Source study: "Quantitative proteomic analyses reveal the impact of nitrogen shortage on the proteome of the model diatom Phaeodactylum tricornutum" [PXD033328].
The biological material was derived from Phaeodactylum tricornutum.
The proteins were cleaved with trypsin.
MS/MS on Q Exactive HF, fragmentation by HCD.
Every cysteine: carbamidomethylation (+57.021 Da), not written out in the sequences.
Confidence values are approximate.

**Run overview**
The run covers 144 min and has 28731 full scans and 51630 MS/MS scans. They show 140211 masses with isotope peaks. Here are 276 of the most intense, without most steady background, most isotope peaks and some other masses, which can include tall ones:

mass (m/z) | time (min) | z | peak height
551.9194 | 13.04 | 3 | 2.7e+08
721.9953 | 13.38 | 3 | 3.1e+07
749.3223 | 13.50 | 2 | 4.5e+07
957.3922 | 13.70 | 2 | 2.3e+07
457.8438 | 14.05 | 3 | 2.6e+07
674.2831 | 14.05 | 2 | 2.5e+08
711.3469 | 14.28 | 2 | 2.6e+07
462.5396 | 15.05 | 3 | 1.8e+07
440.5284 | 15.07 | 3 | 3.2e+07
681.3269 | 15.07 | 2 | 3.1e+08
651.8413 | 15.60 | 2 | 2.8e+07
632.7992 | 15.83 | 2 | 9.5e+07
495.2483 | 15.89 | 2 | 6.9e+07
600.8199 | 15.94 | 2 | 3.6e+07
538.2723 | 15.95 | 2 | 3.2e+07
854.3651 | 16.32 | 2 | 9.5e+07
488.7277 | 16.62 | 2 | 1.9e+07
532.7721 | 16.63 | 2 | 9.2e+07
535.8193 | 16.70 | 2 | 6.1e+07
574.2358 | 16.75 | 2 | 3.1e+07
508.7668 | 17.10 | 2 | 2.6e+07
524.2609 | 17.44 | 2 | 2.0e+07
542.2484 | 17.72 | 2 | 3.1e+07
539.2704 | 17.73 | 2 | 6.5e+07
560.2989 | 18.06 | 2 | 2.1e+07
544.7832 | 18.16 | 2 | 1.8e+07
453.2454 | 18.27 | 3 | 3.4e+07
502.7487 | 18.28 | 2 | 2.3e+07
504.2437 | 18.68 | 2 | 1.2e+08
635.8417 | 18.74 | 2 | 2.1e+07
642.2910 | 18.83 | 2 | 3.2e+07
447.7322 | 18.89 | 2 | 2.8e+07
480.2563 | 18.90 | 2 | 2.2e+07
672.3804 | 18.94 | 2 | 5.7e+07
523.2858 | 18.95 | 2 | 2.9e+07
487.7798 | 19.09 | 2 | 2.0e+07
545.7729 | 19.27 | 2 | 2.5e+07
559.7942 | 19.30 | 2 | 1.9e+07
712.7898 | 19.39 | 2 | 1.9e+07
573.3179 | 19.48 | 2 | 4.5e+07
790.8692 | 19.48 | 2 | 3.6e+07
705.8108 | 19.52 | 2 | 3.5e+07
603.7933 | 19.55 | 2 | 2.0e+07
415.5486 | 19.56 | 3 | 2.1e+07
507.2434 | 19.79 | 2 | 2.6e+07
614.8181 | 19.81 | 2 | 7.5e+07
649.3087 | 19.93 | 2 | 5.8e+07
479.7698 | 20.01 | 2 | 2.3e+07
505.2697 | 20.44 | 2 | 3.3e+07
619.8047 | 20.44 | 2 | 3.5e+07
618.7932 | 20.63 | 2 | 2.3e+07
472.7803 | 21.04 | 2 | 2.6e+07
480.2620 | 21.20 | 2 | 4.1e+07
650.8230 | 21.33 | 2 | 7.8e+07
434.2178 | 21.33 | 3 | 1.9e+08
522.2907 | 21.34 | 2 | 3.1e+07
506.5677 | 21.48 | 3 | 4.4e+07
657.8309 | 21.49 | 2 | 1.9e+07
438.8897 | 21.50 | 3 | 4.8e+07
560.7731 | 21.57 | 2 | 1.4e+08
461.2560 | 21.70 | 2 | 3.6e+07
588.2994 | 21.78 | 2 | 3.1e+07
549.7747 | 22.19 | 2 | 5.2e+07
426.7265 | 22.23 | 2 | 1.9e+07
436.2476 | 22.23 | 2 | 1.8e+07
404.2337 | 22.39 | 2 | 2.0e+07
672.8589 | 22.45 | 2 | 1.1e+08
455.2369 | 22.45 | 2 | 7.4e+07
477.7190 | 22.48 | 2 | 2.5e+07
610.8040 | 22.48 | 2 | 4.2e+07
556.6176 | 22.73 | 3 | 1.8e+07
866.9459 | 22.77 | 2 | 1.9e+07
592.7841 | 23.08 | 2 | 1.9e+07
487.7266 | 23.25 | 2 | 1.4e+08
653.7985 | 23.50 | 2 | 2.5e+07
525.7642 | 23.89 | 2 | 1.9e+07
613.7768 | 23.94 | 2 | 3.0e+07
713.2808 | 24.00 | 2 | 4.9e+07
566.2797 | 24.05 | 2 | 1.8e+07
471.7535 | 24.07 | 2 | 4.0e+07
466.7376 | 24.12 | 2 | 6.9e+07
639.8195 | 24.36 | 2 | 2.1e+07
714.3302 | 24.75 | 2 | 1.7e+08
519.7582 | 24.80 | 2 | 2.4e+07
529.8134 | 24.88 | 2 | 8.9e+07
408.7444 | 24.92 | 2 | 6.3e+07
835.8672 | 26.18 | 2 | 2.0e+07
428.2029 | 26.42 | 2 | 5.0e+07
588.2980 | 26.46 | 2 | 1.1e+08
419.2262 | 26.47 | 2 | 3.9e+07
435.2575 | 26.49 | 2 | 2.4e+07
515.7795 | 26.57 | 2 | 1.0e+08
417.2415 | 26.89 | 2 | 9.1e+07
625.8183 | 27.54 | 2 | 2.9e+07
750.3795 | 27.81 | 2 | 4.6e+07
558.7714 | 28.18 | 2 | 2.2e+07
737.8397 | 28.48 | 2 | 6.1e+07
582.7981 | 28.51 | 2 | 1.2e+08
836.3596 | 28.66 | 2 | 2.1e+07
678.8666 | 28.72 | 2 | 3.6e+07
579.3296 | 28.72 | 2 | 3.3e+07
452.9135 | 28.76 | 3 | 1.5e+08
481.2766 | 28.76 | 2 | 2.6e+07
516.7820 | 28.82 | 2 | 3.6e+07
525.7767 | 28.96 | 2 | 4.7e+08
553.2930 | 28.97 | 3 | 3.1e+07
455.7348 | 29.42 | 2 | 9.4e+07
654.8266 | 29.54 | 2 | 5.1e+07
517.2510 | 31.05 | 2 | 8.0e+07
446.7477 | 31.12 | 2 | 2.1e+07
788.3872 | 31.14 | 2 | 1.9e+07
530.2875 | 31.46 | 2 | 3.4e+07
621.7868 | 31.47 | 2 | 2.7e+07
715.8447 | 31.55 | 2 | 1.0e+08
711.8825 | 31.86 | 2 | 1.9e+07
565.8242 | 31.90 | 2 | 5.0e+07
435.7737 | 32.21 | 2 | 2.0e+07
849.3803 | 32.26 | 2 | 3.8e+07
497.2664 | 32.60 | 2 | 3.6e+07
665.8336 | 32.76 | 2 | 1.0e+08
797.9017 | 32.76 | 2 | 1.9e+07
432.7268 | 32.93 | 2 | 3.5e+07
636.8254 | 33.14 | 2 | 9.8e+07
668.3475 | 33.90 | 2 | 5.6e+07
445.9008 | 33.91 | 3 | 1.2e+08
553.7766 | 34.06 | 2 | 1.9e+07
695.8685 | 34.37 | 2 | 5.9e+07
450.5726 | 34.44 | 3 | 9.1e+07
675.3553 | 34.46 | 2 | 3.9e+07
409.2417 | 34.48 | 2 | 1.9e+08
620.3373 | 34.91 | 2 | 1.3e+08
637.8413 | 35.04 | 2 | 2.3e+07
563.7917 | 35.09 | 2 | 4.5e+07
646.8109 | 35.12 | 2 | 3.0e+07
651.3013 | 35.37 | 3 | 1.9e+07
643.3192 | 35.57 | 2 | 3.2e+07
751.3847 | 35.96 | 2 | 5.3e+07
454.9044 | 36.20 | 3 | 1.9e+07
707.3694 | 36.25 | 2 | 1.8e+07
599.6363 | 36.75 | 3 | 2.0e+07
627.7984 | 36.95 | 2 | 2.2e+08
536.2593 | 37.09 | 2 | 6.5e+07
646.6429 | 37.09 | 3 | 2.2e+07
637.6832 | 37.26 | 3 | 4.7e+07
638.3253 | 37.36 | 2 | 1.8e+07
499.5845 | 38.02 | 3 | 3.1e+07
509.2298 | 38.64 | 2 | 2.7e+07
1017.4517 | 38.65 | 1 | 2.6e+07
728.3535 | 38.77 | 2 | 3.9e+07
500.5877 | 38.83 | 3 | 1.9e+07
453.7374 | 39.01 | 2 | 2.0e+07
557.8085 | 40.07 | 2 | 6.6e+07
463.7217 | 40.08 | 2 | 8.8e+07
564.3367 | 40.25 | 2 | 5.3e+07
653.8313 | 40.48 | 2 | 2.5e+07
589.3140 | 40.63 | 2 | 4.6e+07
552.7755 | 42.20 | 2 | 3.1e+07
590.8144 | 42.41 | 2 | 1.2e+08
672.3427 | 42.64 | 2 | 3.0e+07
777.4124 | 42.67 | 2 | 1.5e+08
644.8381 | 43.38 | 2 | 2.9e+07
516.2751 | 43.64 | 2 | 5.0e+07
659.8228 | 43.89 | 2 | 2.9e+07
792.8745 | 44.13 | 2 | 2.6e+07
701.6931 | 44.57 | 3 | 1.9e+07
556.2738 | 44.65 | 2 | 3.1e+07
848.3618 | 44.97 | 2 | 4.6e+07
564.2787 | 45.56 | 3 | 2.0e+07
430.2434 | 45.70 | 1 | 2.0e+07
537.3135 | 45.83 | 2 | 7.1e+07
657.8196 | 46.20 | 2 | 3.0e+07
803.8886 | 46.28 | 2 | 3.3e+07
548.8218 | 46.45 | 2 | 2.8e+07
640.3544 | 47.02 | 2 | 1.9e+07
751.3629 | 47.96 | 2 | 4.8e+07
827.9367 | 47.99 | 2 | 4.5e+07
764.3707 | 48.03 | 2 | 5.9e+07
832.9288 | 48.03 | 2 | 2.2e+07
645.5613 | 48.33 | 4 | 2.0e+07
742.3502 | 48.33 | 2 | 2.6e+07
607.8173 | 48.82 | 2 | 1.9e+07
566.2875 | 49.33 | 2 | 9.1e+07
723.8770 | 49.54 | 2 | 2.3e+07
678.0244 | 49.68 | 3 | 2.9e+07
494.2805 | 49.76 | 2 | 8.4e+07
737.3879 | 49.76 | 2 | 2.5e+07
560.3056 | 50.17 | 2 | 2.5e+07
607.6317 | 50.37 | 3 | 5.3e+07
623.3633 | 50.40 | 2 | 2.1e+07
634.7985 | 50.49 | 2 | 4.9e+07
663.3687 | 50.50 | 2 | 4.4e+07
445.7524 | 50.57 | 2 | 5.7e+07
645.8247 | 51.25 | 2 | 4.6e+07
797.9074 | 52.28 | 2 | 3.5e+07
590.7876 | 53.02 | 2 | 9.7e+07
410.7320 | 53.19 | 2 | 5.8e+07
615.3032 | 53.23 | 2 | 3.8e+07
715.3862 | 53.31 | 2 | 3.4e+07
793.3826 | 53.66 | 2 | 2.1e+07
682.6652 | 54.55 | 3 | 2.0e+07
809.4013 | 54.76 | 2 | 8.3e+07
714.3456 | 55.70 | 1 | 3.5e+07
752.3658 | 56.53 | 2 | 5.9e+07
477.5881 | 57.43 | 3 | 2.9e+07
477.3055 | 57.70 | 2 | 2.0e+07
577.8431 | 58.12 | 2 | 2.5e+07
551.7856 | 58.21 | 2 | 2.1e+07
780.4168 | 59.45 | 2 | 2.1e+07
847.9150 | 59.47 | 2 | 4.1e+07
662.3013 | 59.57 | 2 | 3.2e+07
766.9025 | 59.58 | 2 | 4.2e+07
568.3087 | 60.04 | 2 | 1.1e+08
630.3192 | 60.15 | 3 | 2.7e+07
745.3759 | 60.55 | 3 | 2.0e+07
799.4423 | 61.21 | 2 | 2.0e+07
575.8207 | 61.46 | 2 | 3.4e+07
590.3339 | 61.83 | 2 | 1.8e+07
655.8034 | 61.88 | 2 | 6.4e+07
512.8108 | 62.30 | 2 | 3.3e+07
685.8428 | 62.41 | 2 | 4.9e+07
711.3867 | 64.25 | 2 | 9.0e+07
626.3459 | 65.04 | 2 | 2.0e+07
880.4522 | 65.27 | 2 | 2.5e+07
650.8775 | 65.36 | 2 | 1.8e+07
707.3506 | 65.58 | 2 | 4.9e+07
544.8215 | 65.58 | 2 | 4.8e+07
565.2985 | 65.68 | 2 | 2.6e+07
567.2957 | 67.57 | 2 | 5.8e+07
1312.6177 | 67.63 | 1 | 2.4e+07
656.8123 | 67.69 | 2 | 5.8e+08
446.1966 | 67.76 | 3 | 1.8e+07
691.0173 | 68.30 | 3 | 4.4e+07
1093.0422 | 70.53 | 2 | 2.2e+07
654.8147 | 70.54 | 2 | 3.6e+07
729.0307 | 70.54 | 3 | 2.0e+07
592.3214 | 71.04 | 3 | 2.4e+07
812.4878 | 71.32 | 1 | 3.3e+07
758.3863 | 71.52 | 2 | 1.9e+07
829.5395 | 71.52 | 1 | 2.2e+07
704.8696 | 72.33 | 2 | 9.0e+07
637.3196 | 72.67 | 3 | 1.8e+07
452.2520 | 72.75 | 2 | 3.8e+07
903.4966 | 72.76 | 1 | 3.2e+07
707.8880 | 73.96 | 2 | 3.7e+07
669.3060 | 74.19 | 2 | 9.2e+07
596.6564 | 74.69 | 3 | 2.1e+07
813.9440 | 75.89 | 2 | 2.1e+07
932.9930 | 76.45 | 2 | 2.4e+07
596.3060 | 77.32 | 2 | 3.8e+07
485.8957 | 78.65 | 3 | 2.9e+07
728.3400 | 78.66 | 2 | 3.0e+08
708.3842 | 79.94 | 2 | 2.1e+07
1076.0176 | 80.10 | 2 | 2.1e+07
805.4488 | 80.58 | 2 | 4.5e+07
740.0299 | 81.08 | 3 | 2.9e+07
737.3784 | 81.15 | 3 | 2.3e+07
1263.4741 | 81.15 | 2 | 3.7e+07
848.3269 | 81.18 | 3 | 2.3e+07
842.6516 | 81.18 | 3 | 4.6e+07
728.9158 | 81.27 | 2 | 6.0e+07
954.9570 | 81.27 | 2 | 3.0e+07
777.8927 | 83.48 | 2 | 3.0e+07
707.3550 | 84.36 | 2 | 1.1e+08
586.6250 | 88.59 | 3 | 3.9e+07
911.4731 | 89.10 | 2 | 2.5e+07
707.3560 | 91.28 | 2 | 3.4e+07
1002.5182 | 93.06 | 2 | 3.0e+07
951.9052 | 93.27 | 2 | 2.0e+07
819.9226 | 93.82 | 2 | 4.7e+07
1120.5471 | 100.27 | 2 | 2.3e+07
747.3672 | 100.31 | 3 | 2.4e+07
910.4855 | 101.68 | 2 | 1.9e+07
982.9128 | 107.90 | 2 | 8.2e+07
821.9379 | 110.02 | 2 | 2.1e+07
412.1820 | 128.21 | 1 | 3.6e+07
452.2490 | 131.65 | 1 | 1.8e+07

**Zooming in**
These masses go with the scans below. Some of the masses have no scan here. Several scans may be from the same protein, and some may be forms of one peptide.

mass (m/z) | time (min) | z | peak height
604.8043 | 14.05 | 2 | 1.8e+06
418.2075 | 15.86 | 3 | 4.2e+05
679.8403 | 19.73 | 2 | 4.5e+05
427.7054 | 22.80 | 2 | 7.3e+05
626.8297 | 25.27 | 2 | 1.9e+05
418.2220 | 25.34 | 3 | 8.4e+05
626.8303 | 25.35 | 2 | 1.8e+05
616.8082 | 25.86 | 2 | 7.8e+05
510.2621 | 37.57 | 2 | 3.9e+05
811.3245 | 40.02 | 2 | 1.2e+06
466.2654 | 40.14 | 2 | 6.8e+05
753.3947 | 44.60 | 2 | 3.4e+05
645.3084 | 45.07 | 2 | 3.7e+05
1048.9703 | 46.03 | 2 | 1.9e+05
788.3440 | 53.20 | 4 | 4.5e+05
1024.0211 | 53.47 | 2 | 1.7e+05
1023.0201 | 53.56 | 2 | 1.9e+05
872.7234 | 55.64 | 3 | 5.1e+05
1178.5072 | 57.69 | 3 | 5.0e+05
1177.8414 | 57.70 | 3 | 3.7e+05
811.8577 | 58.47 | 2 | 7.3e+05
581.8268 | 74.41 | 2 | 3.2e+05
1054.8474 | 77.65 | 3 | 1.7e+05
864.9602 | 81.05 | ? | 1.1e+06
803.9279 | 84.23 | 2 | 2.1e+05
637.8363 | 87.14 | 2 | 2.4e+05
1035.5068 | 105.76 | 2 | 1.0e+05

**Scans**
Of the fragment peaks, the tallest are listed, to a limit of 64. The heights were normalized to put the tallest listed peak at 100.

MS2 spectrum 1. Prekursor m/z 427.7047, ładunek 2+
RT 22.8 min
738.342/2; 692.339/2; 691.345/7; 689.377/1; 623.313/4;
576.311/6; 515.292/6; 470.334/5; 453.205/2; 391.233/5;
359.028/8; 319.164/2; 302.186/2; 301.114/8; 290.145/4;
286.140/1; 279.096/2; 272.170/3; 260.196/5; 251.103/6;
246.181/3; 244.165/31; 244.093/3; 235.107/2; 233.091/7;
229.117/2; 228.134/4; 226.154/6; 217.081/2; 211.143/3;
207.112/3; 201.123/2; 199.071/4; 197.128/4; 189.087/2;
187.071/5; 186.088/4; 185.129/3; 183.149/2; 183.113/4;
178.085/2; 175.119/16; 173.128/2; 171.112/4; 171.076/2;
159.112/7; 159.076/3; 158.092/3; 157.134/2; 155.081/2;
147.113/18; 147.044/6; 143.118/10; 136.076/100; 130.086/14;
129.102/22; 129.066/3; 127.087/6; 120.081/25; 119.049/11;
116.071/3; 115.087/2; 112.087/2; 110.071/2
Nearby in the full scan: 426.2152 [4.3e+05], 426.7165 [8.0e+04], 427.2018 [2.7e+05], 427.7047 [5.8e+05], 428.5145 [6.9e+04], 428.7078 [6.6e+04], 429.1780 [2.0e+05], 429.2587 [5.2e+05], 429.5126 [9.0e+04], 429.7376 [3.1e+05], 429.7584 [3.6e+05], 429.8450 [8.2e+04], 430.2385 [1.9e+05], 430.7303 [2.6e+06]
Top hit: YDANFPK, 99%
Peak assignments:
mz,ion
120.08,F immonium
129.10,y1-H2O
130.09,y1-NH3
136.08,Y immonium
147.11,y1
158.09,int AN-CO
159.08,int DA-CO
186.09,int AN
187.07,int DA
226.15,y2-H2O
244.17,y2
251.10,a2
279.10,b2
301.11,int DAN
391.23,y3
576.31,y5
691.35,y6

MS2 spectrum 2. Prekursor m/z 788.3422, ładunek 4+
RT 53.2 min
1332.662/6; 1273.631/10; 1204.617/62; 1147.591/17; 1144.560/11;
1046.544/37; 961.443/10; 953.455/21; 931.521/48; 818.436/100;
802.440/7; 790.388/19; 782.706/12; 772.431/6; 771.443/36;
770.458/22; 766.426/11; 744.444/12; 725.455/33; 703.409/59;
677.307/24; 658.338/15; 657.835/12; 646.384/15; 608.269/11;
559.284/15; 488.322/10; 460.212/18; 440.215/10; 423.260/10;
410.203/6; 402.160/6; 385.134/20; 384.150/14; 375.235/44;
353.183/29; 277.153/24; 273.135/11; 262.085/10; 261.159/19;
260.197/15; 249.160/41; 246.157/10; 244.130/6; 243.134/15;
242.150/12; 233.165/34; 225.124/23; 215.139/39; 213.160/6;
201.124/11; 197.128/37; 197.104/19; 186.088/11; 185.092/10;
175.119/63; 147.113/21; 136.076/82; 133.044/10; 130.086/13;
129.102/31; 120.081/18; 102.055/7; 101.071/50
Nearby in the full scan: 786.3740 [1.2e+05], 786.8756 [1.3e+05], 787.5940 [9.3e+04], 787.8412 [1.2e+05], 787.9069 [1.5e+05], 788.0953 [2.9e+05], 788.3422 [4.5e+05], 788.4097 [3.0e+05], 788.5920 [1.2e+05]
Top hit: CEDKYYQLEEM(ox)EDKENCTTELYLK at M+3, 40% or CEDKYYQLEEM(ox)EDKEN(deam)CTTELYLK at M+2, 15% or something unlisted, 45%
Peak assignments under the best match:
mz,ion
101.07,Q immonium
102.06,E immonium
129.10,y1-H2O
130.09,y1-NH3
133.04,a1
136.08,Y immonium
147.11,y1
260.20,y2
262.09,a2
423.26,y3
766.43,y6

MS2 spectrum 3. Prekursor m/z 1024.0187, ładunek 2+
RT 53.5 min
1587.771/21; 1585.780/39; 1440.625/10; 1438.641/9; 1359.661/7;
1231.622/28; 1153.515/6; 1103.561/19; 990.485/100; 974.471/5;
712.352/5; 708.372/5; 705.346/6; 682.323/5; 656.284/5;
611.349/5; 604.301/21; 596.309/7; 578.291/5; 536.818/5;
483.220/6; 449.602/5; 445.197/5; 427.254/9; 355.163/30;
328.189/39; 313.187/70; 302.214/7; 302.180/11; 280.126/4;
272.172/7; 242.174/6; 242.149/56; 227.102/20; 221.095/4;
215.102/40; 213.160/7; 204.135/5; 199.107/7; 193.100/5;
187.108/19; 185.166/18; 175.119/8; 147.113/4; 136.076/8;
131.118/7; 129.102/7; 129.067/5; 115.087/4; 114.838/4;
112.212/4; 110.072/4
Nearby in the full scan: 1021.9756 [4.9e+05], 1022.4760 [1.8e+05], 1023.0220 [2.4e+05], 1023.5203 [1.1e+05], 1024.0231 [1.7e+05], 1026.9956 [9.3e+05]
Top hit: LQAFPEQGALPSTTPSSASR at M+2, 99%
Peak assignments:
mz,ion
129.07,int GA
175.12,y1
199.11,int TP
227.10,int PE
242.15,b2
313.19,b3
483.22,int PEQGA
604.30,y6
705.35,y7
990.49,y10
1103.56,y11
1231.62,y13
1359.66,y14
1585.78,y16

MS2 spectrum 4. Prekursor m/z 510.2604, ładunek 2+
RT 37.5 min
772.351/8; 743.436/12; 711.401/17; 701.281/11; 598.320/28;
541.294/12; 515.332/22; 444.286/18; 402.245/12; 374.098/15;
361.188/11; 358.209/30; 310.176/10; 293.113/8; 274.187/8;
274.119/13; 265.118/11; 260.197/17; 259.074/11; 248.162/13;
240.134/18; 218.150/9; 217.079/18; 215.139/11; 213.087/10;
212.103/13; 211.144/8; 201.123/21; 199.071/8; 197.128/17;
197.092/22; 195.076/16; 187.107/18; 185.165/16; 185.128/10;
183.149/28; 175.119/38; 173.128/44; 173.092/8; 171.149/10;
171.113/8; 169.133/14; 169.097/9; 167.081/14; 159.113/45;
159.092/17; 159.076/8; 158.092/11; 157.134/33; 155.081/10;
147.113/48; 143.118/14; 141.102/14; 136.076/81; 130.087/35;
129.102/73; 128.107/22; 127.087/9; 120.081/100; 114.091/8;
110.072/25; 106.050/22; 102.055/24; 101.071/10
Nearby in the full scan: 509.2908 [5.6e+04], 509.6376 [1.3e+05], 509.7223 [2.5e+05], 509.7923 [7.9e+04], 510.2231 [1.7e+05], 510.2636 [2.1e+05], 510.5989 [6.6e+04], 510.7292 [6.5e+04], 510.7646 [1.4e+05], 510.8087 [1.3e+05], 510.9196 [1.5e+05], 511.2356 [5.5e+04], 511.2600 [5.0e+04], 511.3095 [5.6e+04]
Top hit: EM(ox)DLLQVR, 80% or something unlisted, 20%
Peak assignments:
mz,ion
101.07,Q immonium
102.06,a1
158.09,y1-NH3
175.12,y1
213.09,b2-CH4SO
259.07,b2-H2O
274.19,y2
374.10,b3-H2O
402.25,y3
515.33,y4
743.44,y6

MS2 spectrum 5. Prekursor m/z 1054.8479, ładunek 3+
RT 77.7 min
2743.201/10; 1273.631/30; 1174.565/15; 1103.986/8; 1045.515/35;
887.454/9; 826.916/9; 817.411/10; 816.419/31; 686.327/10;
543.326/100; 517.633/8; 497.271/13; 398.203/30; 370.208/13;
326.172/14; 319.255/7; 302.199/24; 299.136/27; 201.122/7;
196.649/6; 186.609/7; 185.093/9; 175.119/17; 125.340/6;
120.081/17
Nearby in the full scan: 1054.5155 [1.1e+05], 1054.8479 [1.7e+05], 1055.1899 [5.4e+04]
Top hit: SGENNAIQSSSGIFVPSGGVVEGTAGTDPIASR at M+1, 40% or SGEN(deam)NAIQSSSGIFVPSGGVVEGTAGTDPIASR, 5% or SGENN(deam)AIQSSSGIFVPSGGVVEGTAGTDPIASR, 5% or something unlisted, 50%
Peak assignments under the best match:
mz,ion
120.08,F immonium
175.12,y1
185.09,int PS
299.14,int PSGG
326.17,int DPI
398.20,int PSGGV
497.27,int PSGGVV
543.33,y5
816.42,y8
826.92,y18-H2O²⁺
887.45,y9
1045.52,y11
1174.57,y12
1273.63,y13

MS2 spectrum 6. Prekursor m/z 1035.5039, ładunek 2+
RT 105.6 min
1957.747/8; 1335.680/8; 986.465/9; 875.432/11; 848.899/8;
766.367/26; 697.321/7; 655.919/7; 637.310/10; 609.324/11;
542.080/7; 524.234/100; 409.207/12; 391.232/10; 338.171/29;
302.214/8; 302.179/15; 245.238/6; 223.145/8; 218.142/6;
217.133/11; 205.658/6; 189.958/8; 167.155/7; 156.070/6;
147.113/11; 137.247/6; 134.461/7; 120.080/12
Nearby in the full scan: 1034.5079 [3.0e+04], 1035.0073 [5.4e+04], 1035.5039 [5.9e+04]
Top hit: not identified

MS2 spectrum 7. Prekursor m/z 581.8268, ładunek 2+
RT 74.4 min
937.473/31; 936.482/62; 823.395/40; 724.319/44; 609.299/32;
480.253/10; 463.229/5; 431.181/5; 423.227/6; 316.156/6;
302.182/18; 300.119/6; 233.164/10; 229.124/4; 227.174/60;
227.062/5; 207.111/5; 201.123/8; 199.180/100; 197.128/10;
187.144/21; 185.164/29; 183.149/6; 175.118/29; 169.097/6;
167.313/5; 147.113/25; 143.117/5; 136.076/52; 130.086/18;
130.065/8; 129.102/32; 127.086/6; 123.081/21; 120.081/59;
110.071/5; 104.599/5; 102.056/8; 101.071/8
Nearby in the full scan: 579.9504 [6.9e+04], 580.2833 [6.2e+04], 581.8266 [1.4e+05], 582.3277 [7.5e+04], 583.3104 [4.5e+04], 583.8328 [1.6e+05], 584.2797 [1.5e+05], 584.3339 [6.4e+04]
Top hit: IIIVDEFTGR, 99%
Peak assignments:
mz,ion
102.06,E immonium
120.08,F immonium
175.12,y1
199.18,a2
227.17,b2
316.16,y3-NH3
463.23,y4-NH3
480.25,y4
609.30,y5
724.32,y6
823.40,y7
936.48,y8

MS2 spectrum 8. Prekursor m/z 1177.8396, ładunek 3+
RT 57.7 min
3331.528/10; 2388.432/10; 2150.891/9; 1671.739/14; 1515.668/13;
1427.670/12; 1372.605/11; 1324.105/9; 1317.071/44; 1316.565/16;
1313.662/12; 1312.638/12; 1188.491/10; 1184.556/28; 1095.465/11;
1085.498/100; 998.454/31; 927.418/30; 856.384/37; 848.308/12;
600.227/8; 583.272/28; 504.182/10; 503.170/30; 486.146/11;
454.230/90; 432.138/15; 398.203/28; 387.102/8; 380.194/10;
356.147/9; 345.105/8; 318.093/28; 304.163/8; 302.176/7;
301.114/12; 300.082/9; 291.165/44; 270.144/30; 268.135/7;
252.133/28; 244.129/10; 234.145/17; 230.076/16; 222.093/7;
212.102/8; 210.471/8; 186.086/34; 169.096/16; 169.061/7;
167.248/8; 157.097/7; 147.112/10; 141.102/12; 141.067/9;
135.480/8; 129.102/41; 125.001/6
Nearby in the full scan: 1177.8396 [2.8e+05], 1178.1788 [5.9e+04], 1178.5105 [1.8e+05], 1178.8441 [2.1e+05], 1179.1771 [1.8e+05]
Top hit: ANDDSPATQGSLADECDIDEDKVSAACLEYGSK, 99%
Peak assignments:
mz,ion
129.10,y1-H2O
141.10,int PA-CO
147.11,y1
169.06,b2-NH3
169.10,int PA
186.09,b2
230.08,int ND
234.15,y2
244.13,int DK
252.13,int PAT-H2O
270.14,int PAT
291.17,y3
300.08,int DDS-H2O
301.11,b3
318.09,int DDS
345.11,int NDD
398.20,int PATQ
432.14,int NDDS
454.23,y4
486.15,b5-NH3
503.17,b5
583.27,y5
600.23,b6
856.38,y7
927.42,y8
998.45,y9
1085.50,y10
1184.56,y11
1312.64,y12
1316.57,y24²⁺
1317.07,y24²⁺+i
1427.67,y13
1671.74,y15

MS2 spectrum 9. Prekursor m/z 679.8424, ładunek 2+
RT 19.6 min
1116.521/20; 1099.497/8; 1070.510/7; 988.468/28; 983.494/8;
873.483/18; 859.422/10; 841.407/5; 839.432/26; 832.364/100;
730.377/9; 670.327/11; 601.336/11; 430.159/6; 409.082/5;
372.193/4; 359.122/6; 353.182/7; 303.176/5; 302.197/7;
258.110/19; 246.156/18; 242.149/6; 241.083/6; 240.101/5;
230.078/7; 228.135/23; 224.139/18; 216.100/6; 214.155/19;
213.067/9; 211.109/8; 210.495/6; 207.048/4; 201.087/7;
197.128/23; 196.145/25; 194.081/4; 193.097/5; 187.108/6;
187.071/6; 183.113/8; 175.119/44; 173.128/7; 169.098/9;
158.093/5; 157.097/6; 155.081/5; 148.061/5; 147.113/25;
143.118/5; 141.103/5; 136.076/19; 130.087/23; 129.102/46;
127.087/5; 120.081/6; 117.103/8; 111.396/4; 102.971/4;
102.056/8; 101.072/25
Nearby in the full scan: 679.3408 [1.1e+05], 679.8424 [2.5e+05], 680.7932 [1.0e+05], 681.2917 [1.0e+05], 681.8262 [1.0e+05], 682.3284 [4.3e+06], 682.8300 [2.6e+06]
Top hit: QLQEEENQLAR at M+1, 99%
Peak assignments:
mz,ion
101.07,a1
102.06,E immonium
158.09,y1-NH3
175.12,y1
214.16,a2
224.14,b2-H2O
242.15,b2
246.16,y2
353.18,b3-NH3
601.34,y5
670.33,prec-H2O²⁺
730.38,y6
841.41,y7-H2O
859.42,y7
988.47,y8
1099.50,y9-NH3
1116.52,y9

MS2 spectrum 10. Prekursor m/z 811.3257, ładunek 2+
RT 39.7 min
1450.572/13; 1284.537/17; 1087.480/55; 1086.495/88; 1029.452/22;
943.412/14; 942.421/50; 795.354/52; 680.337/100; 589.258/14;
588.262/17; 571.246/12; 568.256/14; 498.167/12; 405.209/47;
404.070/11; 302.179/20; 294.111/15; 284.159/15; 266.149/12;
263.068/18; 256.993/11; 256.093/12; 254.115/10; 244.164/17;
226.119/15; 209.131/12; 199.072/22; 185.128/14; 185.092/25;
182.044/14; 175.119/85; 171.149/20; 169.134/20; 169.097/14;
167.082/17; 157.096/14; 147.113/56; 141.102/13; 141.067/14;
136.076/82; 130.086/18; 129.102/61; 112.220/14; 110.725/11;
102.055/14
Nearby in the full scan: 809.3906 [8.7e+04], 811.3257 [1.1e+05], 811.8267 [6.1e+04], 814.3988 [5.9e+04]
Top hit: DGTDM(ox)GSFDFQTER, 99%
Peak assignments:
mz,ion
102.06,E immonium
175.12,y1
256.09,b3-H2O
405.21,y3
680.34,y5
795.35,y6
942.42,y7
1029.45,y8
1086.50,y9

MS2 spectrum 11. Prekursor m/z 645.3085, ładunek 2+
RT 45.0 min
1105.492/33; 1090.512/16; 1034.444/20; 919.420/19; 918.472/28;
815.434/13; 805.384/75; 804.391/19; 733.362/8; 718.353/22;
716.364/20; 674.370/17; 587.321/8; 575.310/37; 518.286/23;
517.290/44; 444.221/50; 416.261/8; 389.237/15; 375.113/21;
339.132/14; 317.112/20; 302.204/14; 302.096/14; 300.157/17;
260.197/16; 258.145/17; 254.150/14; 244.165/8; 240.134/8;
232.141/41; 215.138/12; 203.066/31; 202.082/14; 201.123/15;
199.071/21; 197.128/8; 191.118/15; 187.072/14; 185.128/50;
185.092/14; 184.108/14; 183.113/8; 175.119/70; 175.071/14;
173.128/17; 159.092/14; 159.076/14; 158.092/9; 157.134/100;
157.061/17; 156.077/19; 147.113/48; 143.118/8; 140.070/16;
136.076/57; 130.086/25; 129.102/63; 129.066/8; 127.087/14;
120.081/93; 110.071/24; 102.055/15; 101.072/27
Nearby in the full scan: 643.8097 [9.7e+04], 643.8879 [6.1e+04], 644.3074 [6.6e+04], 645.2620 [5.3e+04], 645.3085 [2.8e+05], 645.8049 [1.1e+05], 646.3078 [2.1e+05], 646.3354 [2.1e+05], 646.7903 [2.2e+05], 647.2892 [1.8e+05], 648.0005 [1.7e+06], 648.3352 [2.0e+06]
Top hit: AIADDATDGWVR, 99%
Peak assignments:
mz,ion
157.13,a2
158.09,y1-NH3
159.09,W immonium
175.12,y1
185.13,b2
300.16,int IAD
302.10,int ADD
517.29,y4
733.36,y6
804.39,y7
919.42,y8
1034.44,y9
1105.49,y10

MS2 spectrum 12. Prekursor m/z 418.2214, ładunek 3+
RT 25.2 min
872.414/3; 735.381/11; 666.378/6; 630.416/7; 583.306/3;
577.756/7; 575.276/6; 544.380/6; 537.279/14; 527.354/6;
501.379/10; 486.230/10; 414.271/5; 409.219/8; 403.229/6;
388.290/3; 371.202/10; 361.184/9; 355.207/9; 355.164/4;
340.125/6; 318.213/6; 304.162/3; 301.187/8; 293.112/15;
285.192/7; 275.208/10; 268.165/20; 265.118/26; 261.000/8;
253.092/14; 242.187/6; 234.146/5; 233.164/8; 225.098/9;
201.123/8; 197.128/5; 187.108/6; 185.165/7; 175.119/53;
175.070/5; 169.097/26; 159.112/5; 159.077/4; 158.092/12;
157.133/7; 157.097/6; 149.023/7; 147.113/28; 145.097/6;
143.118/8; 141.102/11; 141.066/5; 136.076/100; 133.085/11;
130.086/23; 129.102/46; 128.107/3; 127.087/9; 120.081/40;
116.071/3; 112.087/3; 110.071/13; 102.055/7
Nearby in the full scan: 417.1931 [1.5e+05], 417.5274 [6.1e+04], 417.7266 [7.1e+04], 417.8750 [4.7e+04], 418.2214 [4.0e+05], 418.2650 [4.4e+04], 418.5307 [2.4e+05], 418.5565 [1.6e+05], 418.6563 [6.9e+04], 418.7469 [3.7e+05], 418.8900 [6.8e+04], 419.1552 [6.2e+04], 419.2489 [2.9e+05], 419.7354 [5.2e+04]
Top hit: PAVISDAIDHSK, 99%
Peak assignments:
mz,ion
110.07,H immonium
129.10,y1-H2O
130.09,y1-NH3
141.10,a2
147.11,y1
169.10,b2
234.15,y2
268.17,b3
340.13,int DHS
371.20,y3
486.23,y4
583.31,b6
872.41,y8

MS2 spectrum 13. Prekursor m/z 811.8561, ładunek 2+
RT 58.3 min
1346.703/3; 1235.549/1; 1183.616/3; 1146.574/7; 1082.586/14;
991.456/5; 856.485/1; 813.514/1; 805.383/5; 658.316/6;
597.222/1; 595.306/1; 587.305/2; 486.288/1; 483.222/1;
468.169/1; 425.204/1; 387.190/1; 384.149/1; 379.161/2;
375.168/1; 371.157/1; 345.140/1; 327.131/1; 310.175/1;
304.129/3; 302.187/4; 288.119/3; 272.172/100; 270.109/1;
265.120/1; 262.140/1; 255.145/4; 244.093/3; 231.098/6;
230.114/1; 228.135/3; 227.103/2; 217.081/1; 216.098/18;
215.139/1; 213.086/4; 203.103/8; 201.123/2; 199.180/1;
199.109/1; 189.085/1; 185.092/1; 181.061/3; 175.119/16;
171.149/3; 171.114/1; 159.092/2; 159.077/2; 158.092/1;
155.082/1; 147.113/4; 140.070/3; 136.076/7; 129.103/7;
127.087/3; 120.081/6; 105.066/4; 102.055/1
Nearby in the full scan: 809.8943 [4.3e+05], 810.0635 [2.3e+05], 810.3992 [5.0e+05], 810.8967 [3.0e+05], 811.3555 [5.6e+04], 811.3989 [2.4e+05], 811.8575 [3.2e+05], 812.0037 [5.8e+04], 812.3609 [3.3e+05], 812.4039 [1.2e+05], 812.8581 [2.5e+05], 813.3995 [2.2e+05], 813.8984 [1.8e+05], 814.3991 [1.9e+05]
Top hit: none found

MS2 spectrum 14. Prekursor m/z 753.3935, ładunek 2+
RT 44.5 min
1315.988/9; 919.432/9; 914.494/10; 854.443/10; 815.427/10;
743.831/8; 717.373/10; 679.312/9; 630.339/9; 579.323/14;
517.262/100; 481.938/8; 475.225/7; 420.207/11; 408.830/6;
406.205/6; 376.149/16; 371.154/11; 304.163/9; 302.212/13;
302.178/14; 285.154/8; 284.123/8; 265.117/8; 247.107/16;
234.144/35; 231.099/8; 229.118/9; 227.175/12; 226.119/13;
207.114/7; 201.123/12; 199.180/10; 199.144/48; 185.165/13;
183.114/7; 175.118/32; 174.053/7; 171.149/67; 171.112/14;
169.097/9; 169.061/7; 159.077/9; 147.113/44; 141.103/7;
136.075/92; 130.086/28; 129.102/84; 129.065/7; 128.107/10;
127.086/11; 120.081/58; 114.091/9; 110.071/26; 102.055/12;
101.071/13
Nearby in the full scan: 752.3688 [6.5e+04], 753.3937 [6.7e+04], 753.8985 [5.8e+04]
Top hit: VVYTEVANLPADSK, 99%
Peak assignments:
mz,ion
102.06,E immonium
129.10,y1-H2O
130.09,y1-NH3
136.08,Y immonium
141.10,int PA-CO
147.11,y1
169.10,int PA
171.11,int VA
171.15,a2
199.14,b2
201.12,int EV-CO
229.12,int EV
231.10,int TE
234.14,y2
247.11,int YT-H2O
265.12,int YT
284.12,int PAD
285.15,int VAN
371.15,int PADS
420.21,y4
517.26,y5
630.34,y6
815.43,y8
914.49,y9

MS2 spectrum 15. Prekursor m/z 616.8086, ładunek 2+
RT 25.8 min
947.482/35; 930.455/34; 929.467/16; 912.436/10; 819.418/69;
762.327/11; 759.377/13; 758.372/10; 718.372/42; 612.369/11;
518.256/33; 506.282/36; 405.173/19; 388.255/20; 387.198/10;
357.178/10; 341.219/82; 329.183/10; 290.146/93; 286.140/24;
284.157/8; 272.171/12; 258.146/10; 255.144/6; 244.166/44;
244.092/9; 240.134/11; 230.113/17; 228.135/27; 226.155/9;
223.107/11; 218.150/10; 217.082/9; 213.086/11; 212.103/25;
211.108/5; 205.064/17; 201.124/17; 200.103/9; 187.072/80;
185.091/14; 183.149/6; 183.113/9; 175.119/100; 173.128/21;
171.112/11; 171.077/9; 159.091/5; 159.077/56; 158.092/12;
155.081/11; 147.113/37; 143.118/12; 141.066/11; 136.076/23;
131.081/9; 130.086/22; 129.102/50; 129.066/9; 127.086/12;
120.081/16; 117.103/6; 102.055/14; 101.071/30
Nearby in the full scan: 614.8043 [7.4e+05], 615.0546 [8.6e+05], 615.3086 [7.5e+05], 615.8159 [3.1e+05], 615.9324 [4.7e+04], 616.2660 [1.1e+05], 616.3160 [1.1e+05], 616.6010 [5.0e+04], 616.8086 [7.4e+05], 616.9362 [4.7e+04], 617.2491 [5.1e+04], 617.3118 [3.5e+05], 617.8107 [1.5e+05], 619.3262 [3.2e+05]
Top hit: DAVQTTVIDDR, 99%
Peak assignments:
mz,ion
101.07,Q immonium
143.12,int AV-CO
158.09,y1-NH3
159.08,a2
171.11,int AV
173.13,int TV-CO
175.12,y1
183.11,int TV-H2O
187.07,b2
201.12,int TV
212.10,int QT-H2O
228.14,int VQ
230.11,int QT
258.15,a3
286.14,b3
290.15,y2
329.18,int VQT
405.17,y3
518.26,y4
718.37,y6
819.42,y7
929.47,y8-H2O
930.46,y8-NH3
947.48,y8

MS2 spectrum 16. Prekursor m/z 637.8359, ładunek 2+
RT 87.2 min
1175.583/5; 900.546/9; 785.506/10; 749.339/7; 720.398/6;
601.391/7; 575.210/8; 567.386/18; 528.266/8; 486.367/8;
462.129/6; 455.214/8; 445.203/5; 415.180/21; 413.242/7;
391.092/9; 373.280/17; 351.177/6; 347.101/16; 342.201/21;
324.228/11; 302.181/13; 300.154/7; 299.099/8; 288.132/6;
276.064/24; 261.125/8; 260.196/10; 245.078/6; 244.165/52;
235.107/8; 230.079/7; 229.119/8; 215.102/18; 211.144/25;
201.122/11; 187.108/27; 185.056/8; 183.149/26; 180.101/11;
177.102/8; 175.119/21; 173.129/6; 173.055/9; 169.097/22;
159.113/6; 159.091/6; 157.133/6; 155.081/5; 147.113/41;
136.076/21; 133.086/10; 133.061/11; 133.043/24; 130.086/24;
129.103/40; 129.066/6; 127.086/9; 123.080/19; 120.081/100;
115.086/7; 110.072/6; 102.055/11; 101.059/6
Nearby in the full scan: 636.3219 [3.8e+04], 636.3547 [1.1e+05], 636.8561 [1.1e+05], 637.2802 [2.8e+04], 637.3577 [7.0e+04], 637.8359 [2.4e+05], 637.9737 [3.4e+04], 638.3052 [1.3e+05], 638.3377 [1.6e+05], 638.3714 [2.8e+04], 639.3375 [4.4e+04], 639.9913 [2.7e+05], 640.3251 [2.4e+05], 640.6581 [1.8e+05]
Top hit: VDCDAIDILLK, 99%
Peak assignments:
mz,ion
129.10,y1-H2O
130.09,y1-NH3
133.04,C(cam) immonium
147.11,y1
187.11,a2
215.10,b2
260.20,y2
373.28,y3
486.37,y4
601.39,y5
785.51,y7
900.55,y8
1175.58,y10

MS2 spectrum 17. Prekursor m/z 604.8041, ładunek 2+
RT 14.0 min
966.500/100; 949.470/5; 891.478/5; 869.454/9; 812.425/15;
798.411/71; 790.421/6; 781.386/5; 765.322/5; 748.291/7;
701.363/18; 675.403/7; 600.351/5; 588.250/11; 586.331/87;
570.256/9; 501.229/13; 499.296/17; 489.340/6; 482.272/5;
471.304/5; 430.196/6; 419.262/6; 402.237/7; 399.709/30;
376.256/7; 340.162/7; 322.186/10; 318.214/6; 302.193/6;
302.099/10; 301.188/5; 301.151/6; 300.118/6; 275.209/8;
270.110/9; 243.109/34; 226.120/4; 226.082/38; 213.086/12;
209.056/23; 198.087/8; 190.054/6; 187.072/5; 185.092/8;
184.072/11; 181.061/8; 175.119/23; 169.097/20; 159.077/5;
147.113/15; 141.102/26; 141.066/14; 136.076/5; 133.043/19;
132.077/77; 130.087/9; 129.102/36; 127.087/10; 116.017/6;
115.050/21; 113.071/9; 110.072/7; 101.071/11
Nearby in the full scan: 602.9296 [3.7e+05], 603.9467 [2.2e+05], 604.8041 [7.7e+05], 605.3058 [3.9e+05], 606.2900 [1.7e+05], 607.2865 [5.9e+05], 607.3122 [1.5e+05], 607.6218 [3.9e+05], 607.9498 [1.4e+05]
Top hit: NQPAPDSPQVR, 99%
Peak assignments:
mz,ion
101.07,Q immonium
141.10,int PA-CO
169.10,int PA
175.12,y1
185.09,int SP
213.09,int PD
226.08,b2-NH3
226.12,int QP
243.11,b2
300.12,int PDS
340.16,b3
399.71,y7²⁺
482.27,y4-NH3
499.30,y4
586.33,y5
701.36,y6
781.39,y7-NH3
798.41,y7
869.45,y8
949.47,y9-NH3
966.50,y9

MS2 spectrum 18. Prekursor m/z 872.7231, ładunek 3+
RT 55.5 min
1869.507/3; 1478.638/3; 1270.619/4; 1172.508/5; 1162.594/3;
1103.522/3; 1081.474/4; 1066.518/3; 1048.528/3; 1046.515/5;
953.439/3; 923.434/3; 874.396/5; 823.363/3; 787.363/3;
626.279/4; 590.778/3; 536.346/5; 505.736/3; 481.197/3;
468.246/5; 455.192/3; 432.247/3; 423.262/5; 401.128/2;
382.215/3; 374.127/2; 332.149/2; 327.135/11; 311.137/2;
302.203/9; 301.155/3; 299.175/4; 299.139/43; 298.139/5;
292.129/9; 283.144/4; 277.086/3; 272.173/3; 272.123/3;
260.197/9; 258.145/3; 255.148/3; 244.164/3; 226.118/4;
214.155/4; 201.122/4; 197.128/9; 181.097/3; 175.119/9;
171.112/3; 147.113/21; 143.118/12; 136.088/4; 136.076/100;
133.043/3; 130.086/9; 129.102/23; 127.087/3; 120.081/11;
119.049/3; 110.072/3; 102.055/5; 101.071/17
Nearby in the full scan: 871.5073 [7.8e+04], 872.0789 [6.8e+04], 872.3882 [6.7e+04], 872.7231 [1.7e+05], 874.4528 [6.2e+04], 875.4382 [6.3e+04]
Top hit: YYQLEEM(ox)EDKENCTTELYLK at M+1, 90%
Peak assignments:
mz,ion
101.07,Q immonium
102.06,E immonium
129.10,y1-H2O
130.09,y1-NH3
133.04,C(cam) immonium
136.08,Y immonium
147.11,y1
258.15,int KE
260.20,y2
277.09,int EM(ox)
292.13,int YQ
299.14,a2
327.14,b2
332.15,int TTE
423.26,y3
455.19,b3
536.35,y4
1270.62,y10

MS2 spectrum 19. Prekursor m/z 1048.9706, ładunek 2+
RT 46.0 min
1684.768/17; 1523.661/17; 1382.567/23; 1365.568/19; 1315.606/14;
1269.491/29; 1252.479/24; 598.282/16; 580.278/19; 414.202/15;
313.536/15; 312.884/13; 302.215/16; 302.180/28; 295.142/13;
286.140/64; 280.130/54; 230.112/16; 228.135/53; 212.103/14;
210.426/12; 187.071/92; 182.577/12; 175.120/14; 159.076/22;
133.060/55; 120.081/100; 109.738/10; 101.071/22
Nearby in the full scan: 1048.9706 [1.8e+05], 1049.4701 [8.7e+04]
Relative to scan 15, the neutral mass is about 864.32 Da heavier. The peaks in common include that scan's b2 and b3. Shifted by that mass: scan 15's y3 to 1269.49 (y12 here), y4 to 1382.57 (y13 here).
Top hit: DAVQTTVIDDRGDGSESAFN, 90%
Peak assignments:
mz,ion
101.07,Q immonium
120.08,F immonium
133.06,y1
159.08,a2
187.07,b2
212.10,int QT-H2O
228.14,int VQ
230.11,int QT
280.13,y2
286.14,b3
414.20,b4
598.28,b6-H2O
1252.48,y12-NH3
1269.49,y12
1365.57,y13-NH3
1382.57,y13

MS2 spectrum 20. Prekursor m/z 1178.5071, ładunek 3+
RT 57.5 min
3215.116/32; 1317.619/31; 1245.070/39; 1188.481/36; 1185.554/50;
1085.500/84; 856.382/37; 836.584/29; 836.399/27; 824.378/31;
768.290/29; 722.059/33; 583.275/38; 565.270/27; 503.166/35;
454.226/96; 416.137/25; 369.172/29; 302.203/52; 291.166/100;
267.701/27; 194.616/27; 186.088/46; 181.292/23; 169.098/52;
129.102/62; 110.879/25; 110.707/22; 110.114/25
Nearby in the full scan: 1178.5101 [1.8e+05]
Top hit: ANDDSPATQGSLADECDIDEDKVSAACLEYGSK at M+2, 90%
Peak assignments:
mz,ion
129.10,y1-H2O
169.10,int PA
186.09,b2
291.17,y3
416.14,b4
454.23,y4
503.17,b5
565.27,y5-H2O
583.28,y5
856.38,y7
1085.50,y10

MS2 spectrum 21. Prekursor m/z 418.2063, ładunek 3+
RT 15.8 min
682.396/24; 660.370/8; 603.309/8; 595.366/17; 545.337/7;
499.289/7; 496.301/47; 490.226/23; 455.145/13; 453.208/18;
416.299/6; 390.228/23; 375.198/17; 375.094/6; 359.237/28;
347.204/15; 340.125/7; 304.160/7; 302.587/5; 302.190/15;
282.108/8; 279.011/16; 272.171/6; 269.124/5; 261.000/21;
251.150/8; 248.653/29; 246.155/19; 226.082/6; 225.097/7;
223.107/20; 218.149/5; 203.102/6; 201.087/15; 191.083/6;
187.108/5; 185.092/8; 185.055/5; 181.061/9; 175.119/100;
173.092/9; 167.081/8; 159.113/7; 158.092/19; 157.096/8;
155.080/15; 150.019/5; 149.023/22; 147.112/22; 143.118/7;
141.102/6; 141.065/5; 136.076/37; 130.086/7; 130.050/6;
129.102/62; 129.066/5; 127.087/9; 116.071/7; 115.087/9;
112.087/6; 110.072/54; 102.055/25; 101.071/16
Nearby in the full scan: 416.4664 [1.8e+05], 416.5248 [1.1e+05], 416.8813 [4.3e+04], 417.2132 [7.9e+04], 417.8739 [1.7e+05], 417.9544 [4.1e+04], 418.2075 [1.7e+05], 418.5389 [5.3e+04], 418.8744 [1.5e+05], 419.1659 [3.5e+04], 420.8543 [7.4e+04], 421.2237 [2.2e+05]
Top hit: QNDDPSVHLAR at M+1, 99%
Peak assignments:
mz,ion
101.07,a1
110.07,H immonium
112.09,R-NH3 immonium
157.10,int PS-CO
158.09,y1-NH3
159.11,int SV-CO
167.08,int PS-H2O
175.12,y1
185.09,int PS
187.11,int SV
225.10,b2-H2O
226.08,b2-NH3
246.16,y2
248.65,y4²⁺
251.15,int HL
340.13,b3-H2O
359.24,y3
390.23,y7²⁺
455.15,b4-H2O
496.30,y4
595.37,y5
682.40,y6

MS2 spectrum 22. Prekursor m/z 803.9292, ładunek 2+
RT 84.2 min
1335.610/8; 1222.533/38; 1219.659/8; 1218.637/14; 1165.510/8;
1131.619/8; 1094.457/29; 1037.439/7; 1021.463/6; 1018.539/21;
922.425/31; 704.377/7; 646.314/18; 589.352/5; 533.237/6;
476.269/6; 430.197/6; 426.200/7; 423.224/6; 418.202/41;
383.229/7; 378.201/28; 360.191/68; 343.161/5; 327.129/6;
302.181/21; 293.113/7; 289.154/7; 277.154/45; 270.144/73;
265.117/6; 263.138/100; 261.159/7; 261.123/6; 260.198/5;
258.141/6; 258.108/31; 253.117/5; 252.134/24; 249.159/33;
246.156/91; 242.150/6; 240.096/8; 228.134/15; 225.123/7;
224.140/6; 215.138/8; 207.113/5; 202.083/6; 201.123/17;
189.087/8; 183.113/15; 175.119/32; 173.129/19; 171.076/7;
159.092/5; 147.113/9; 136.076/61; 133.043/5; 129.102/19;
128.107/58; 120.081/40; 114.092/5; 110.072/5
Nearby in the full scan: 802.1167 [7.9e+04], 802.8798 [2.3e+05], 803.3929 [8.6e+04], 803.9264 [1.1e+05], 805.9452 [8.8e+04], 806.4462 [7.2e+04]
Top hit: TSSLSISNLDLSELK, 90%
Peak assignments:
mz,ion
129.10,y1-H2O
147.11,y1
171.08,b2-H2O
189.09,b2
258.11,b3-H2O
260.20,y2
476.27,y4
589.35,y5
704.38,y6
1018.54,y9
1131.62,y10
1218.64,b12

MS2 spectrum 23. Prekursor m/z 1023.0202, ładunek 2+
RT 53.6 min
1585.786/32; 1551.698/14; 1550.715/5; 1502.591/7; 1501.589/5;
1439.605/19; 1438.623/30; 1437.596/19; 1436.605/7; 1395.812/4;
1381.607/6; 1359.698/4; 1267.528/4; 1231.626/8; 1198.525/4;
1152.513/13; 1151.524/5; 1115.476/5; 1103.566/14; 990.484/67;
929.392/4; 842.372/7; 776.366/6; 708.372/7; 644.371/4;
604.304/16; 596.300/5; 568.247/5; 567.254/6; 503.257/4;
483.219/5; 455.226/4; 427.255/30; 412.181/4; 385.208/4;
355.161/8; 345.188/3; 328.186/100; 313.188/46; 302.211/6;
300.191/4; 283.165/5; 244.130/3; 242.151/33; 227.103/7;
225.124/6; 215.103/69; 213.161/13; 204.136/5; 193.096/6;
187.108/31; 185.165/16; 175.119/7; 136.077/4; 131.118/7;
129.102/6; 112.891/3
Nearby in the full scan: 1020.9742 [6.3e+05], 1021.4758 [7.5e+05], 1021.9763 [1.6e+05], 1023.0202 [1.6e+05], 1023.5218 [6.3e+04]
Top hit: LQAFPEQGALPSTTPSSASR, 90%
Peak assignments:
mz,ion
175.12,y1
225.12,b2-NH3
242.15,b2
313.19,b3
355.16,int PEQ
412.18,int PEQG
483.22,int PEQGA
596.30,int PEQGAL
604.30,y6
990.48,y10
1103.57,y11
1231.63,y13
1359.70,y14
1585.79,y16

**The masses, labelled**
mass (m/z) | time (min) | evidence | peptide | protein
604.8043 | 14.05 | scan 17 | NQPAPDSPQVR | Uncharacterized protein (B7FTL9)
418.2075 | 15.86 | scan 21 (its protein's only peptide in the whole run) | QNDDPSVHLAR at M+1 | MINDY deubiquitinase domain-containing protein (A0A8J9S1X1) (rests on one peptide)
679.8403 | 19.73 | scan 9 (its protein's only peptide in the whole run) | QLQEEENQLAR at M+1 | MINDY deubiquitinase domain-containing protein (A0A8J9S1X1) (rests on one peptide)
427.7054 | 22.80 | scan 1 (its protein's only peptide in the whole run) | YDANFPK | EF-hand domain-containing protein (B7G6M4) (rests on one peptide)
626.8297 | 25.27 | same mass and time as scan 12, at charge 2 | PAVISDAIDHSK | Uncharacterized protein (A0A8J9SM49)
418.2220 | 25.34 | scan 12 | PAVISDAIDHSK | Uncharacterized protein (A0A8J9SM49)
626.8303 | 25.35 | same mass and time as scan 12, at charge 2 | PAVISDAIDHSK | Uncharacterized protein (A0A8J9SM49)
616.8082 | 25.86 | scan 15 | DAVQTTVIDDR | Uncharacterized protein (A0A8J9SB00)
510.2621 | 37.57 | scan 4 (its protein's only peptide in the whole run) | EM(ox)DLLQVR (uncertain) | MINDY deubiquitinase domain-containing protein (A0A8J9S1X1), if the peptide is right (rests on one peptide)
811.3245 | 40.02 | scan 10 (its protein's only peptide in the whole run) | DGTDM(ox)GSFDFQTER | Uncharacterized protein (A0A8J9TIX8) (rests on one peptide)
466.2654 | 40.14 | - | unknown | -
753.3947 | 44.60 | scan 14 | VVYTEVANLPADSK | dihydrofolate reductase (A0A8J9SVR0)
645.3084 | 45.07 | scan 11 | AIADDATDGWVR | Mercuric reductase (B7GBE9)
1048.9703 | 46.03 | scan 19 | DAVQTTVIDDRGDGSESAFN | Uncharacterized protein (A0A8J9SB00)
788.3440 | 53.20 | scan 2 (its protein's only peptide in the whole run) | CEDKYYQLEEM(ox)EDKENCTTELYLK at M+3 (only a guess) | Uncharacterized protein (A0A8J9TIX8), if the peptide is right (rests on one peptide)
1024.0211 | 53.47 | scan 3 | LQAFPEQGALPSTTPSSASR at M+2 | Uncharacterized protein (A0A8J9SM49)
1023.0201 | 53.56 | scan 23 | LQAFPEQGALPSTTPSSASR | Uncharacterized protein (A0A8J9SM49)
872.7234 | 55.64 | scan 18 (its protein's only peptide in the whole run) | YYQLEEM(ox)EDKENCTTELYLK at M+1 | Uncharacterized protein (A0A8J9TIX8) (rests on one peptide)
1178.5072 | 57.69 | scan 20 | ANDDSPATQGSLADECDIDEDKVSAACLEYGSK at M+2 | Uncharacterized protein (B7FTL9)
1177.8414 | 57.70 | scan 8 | ANDDSPATQGSLADECDIDEDKVSAACLEYGSK | Uncharacterized protein (B7FTL9)
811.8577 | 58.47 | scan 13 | unknown | -
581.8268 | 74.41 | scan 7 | IIIVDEFTGR | secA
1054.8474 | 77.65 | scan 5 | SGENNAIQSSSGIFVPSGGVVEGTAGTDPIASR at M+1 (only a guess) | Uncharacterized protein (A0A8J9SM49), if the peptide is right
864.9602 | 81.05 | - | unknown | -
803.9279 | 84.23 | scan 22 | TSSLSISNLDLSELK | secA
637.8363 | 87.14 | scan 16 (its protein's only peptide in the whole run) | VDCDAIDILLK | Uncharacterized protein (B7FP34) (rests on one peptide)
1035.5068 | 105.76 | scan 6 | unknown | -

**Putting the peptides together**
- Scans 3, 12 and 23: 2 peptides of Uncharacterized protein (PTTT1_LOCUS23341, A0A8J9SM49). These scans cover residues 104-123 and 270-281 of its 354 residues. Scan 5 may belong here too.
- Scans 7 and 22: 2 peptides of Protein translocase subunit SecA (secA, A0T0G5). These scans cover residues 308-317 and 773-787 of its 886 residues.
- Scans 8, 17 and 20: 2 peptides of Uncharacterized protein (PHATRDRAFT_44297, B7FTL9). These scans cover residues 174-206 and 241-251 of its 329 residues.
- Scans 9 and 21: 2 peptides of MINDY deubiquitinase domain-containing protein (PTTT1_LOCUS12661, A0A8J9S1X1). These scans cover residues 434-455 of its 486 residues. Scan 4 may belong here too.
- Scans 10 and 18: 2 peptides of Uncharacterized protein (PTTT1_LOCUS15865, A0A8J9TIX8). These scans cover residues 18-37 and 81-94 of its 156 residues. Scan 2 may belong here too.
- Scans 15 and 19: 2 peptides of Uncharacterized protein (PTTT1_LOCUS38751, A0A8J9SB00). These scans cover residues 9-28 of its 28 residues.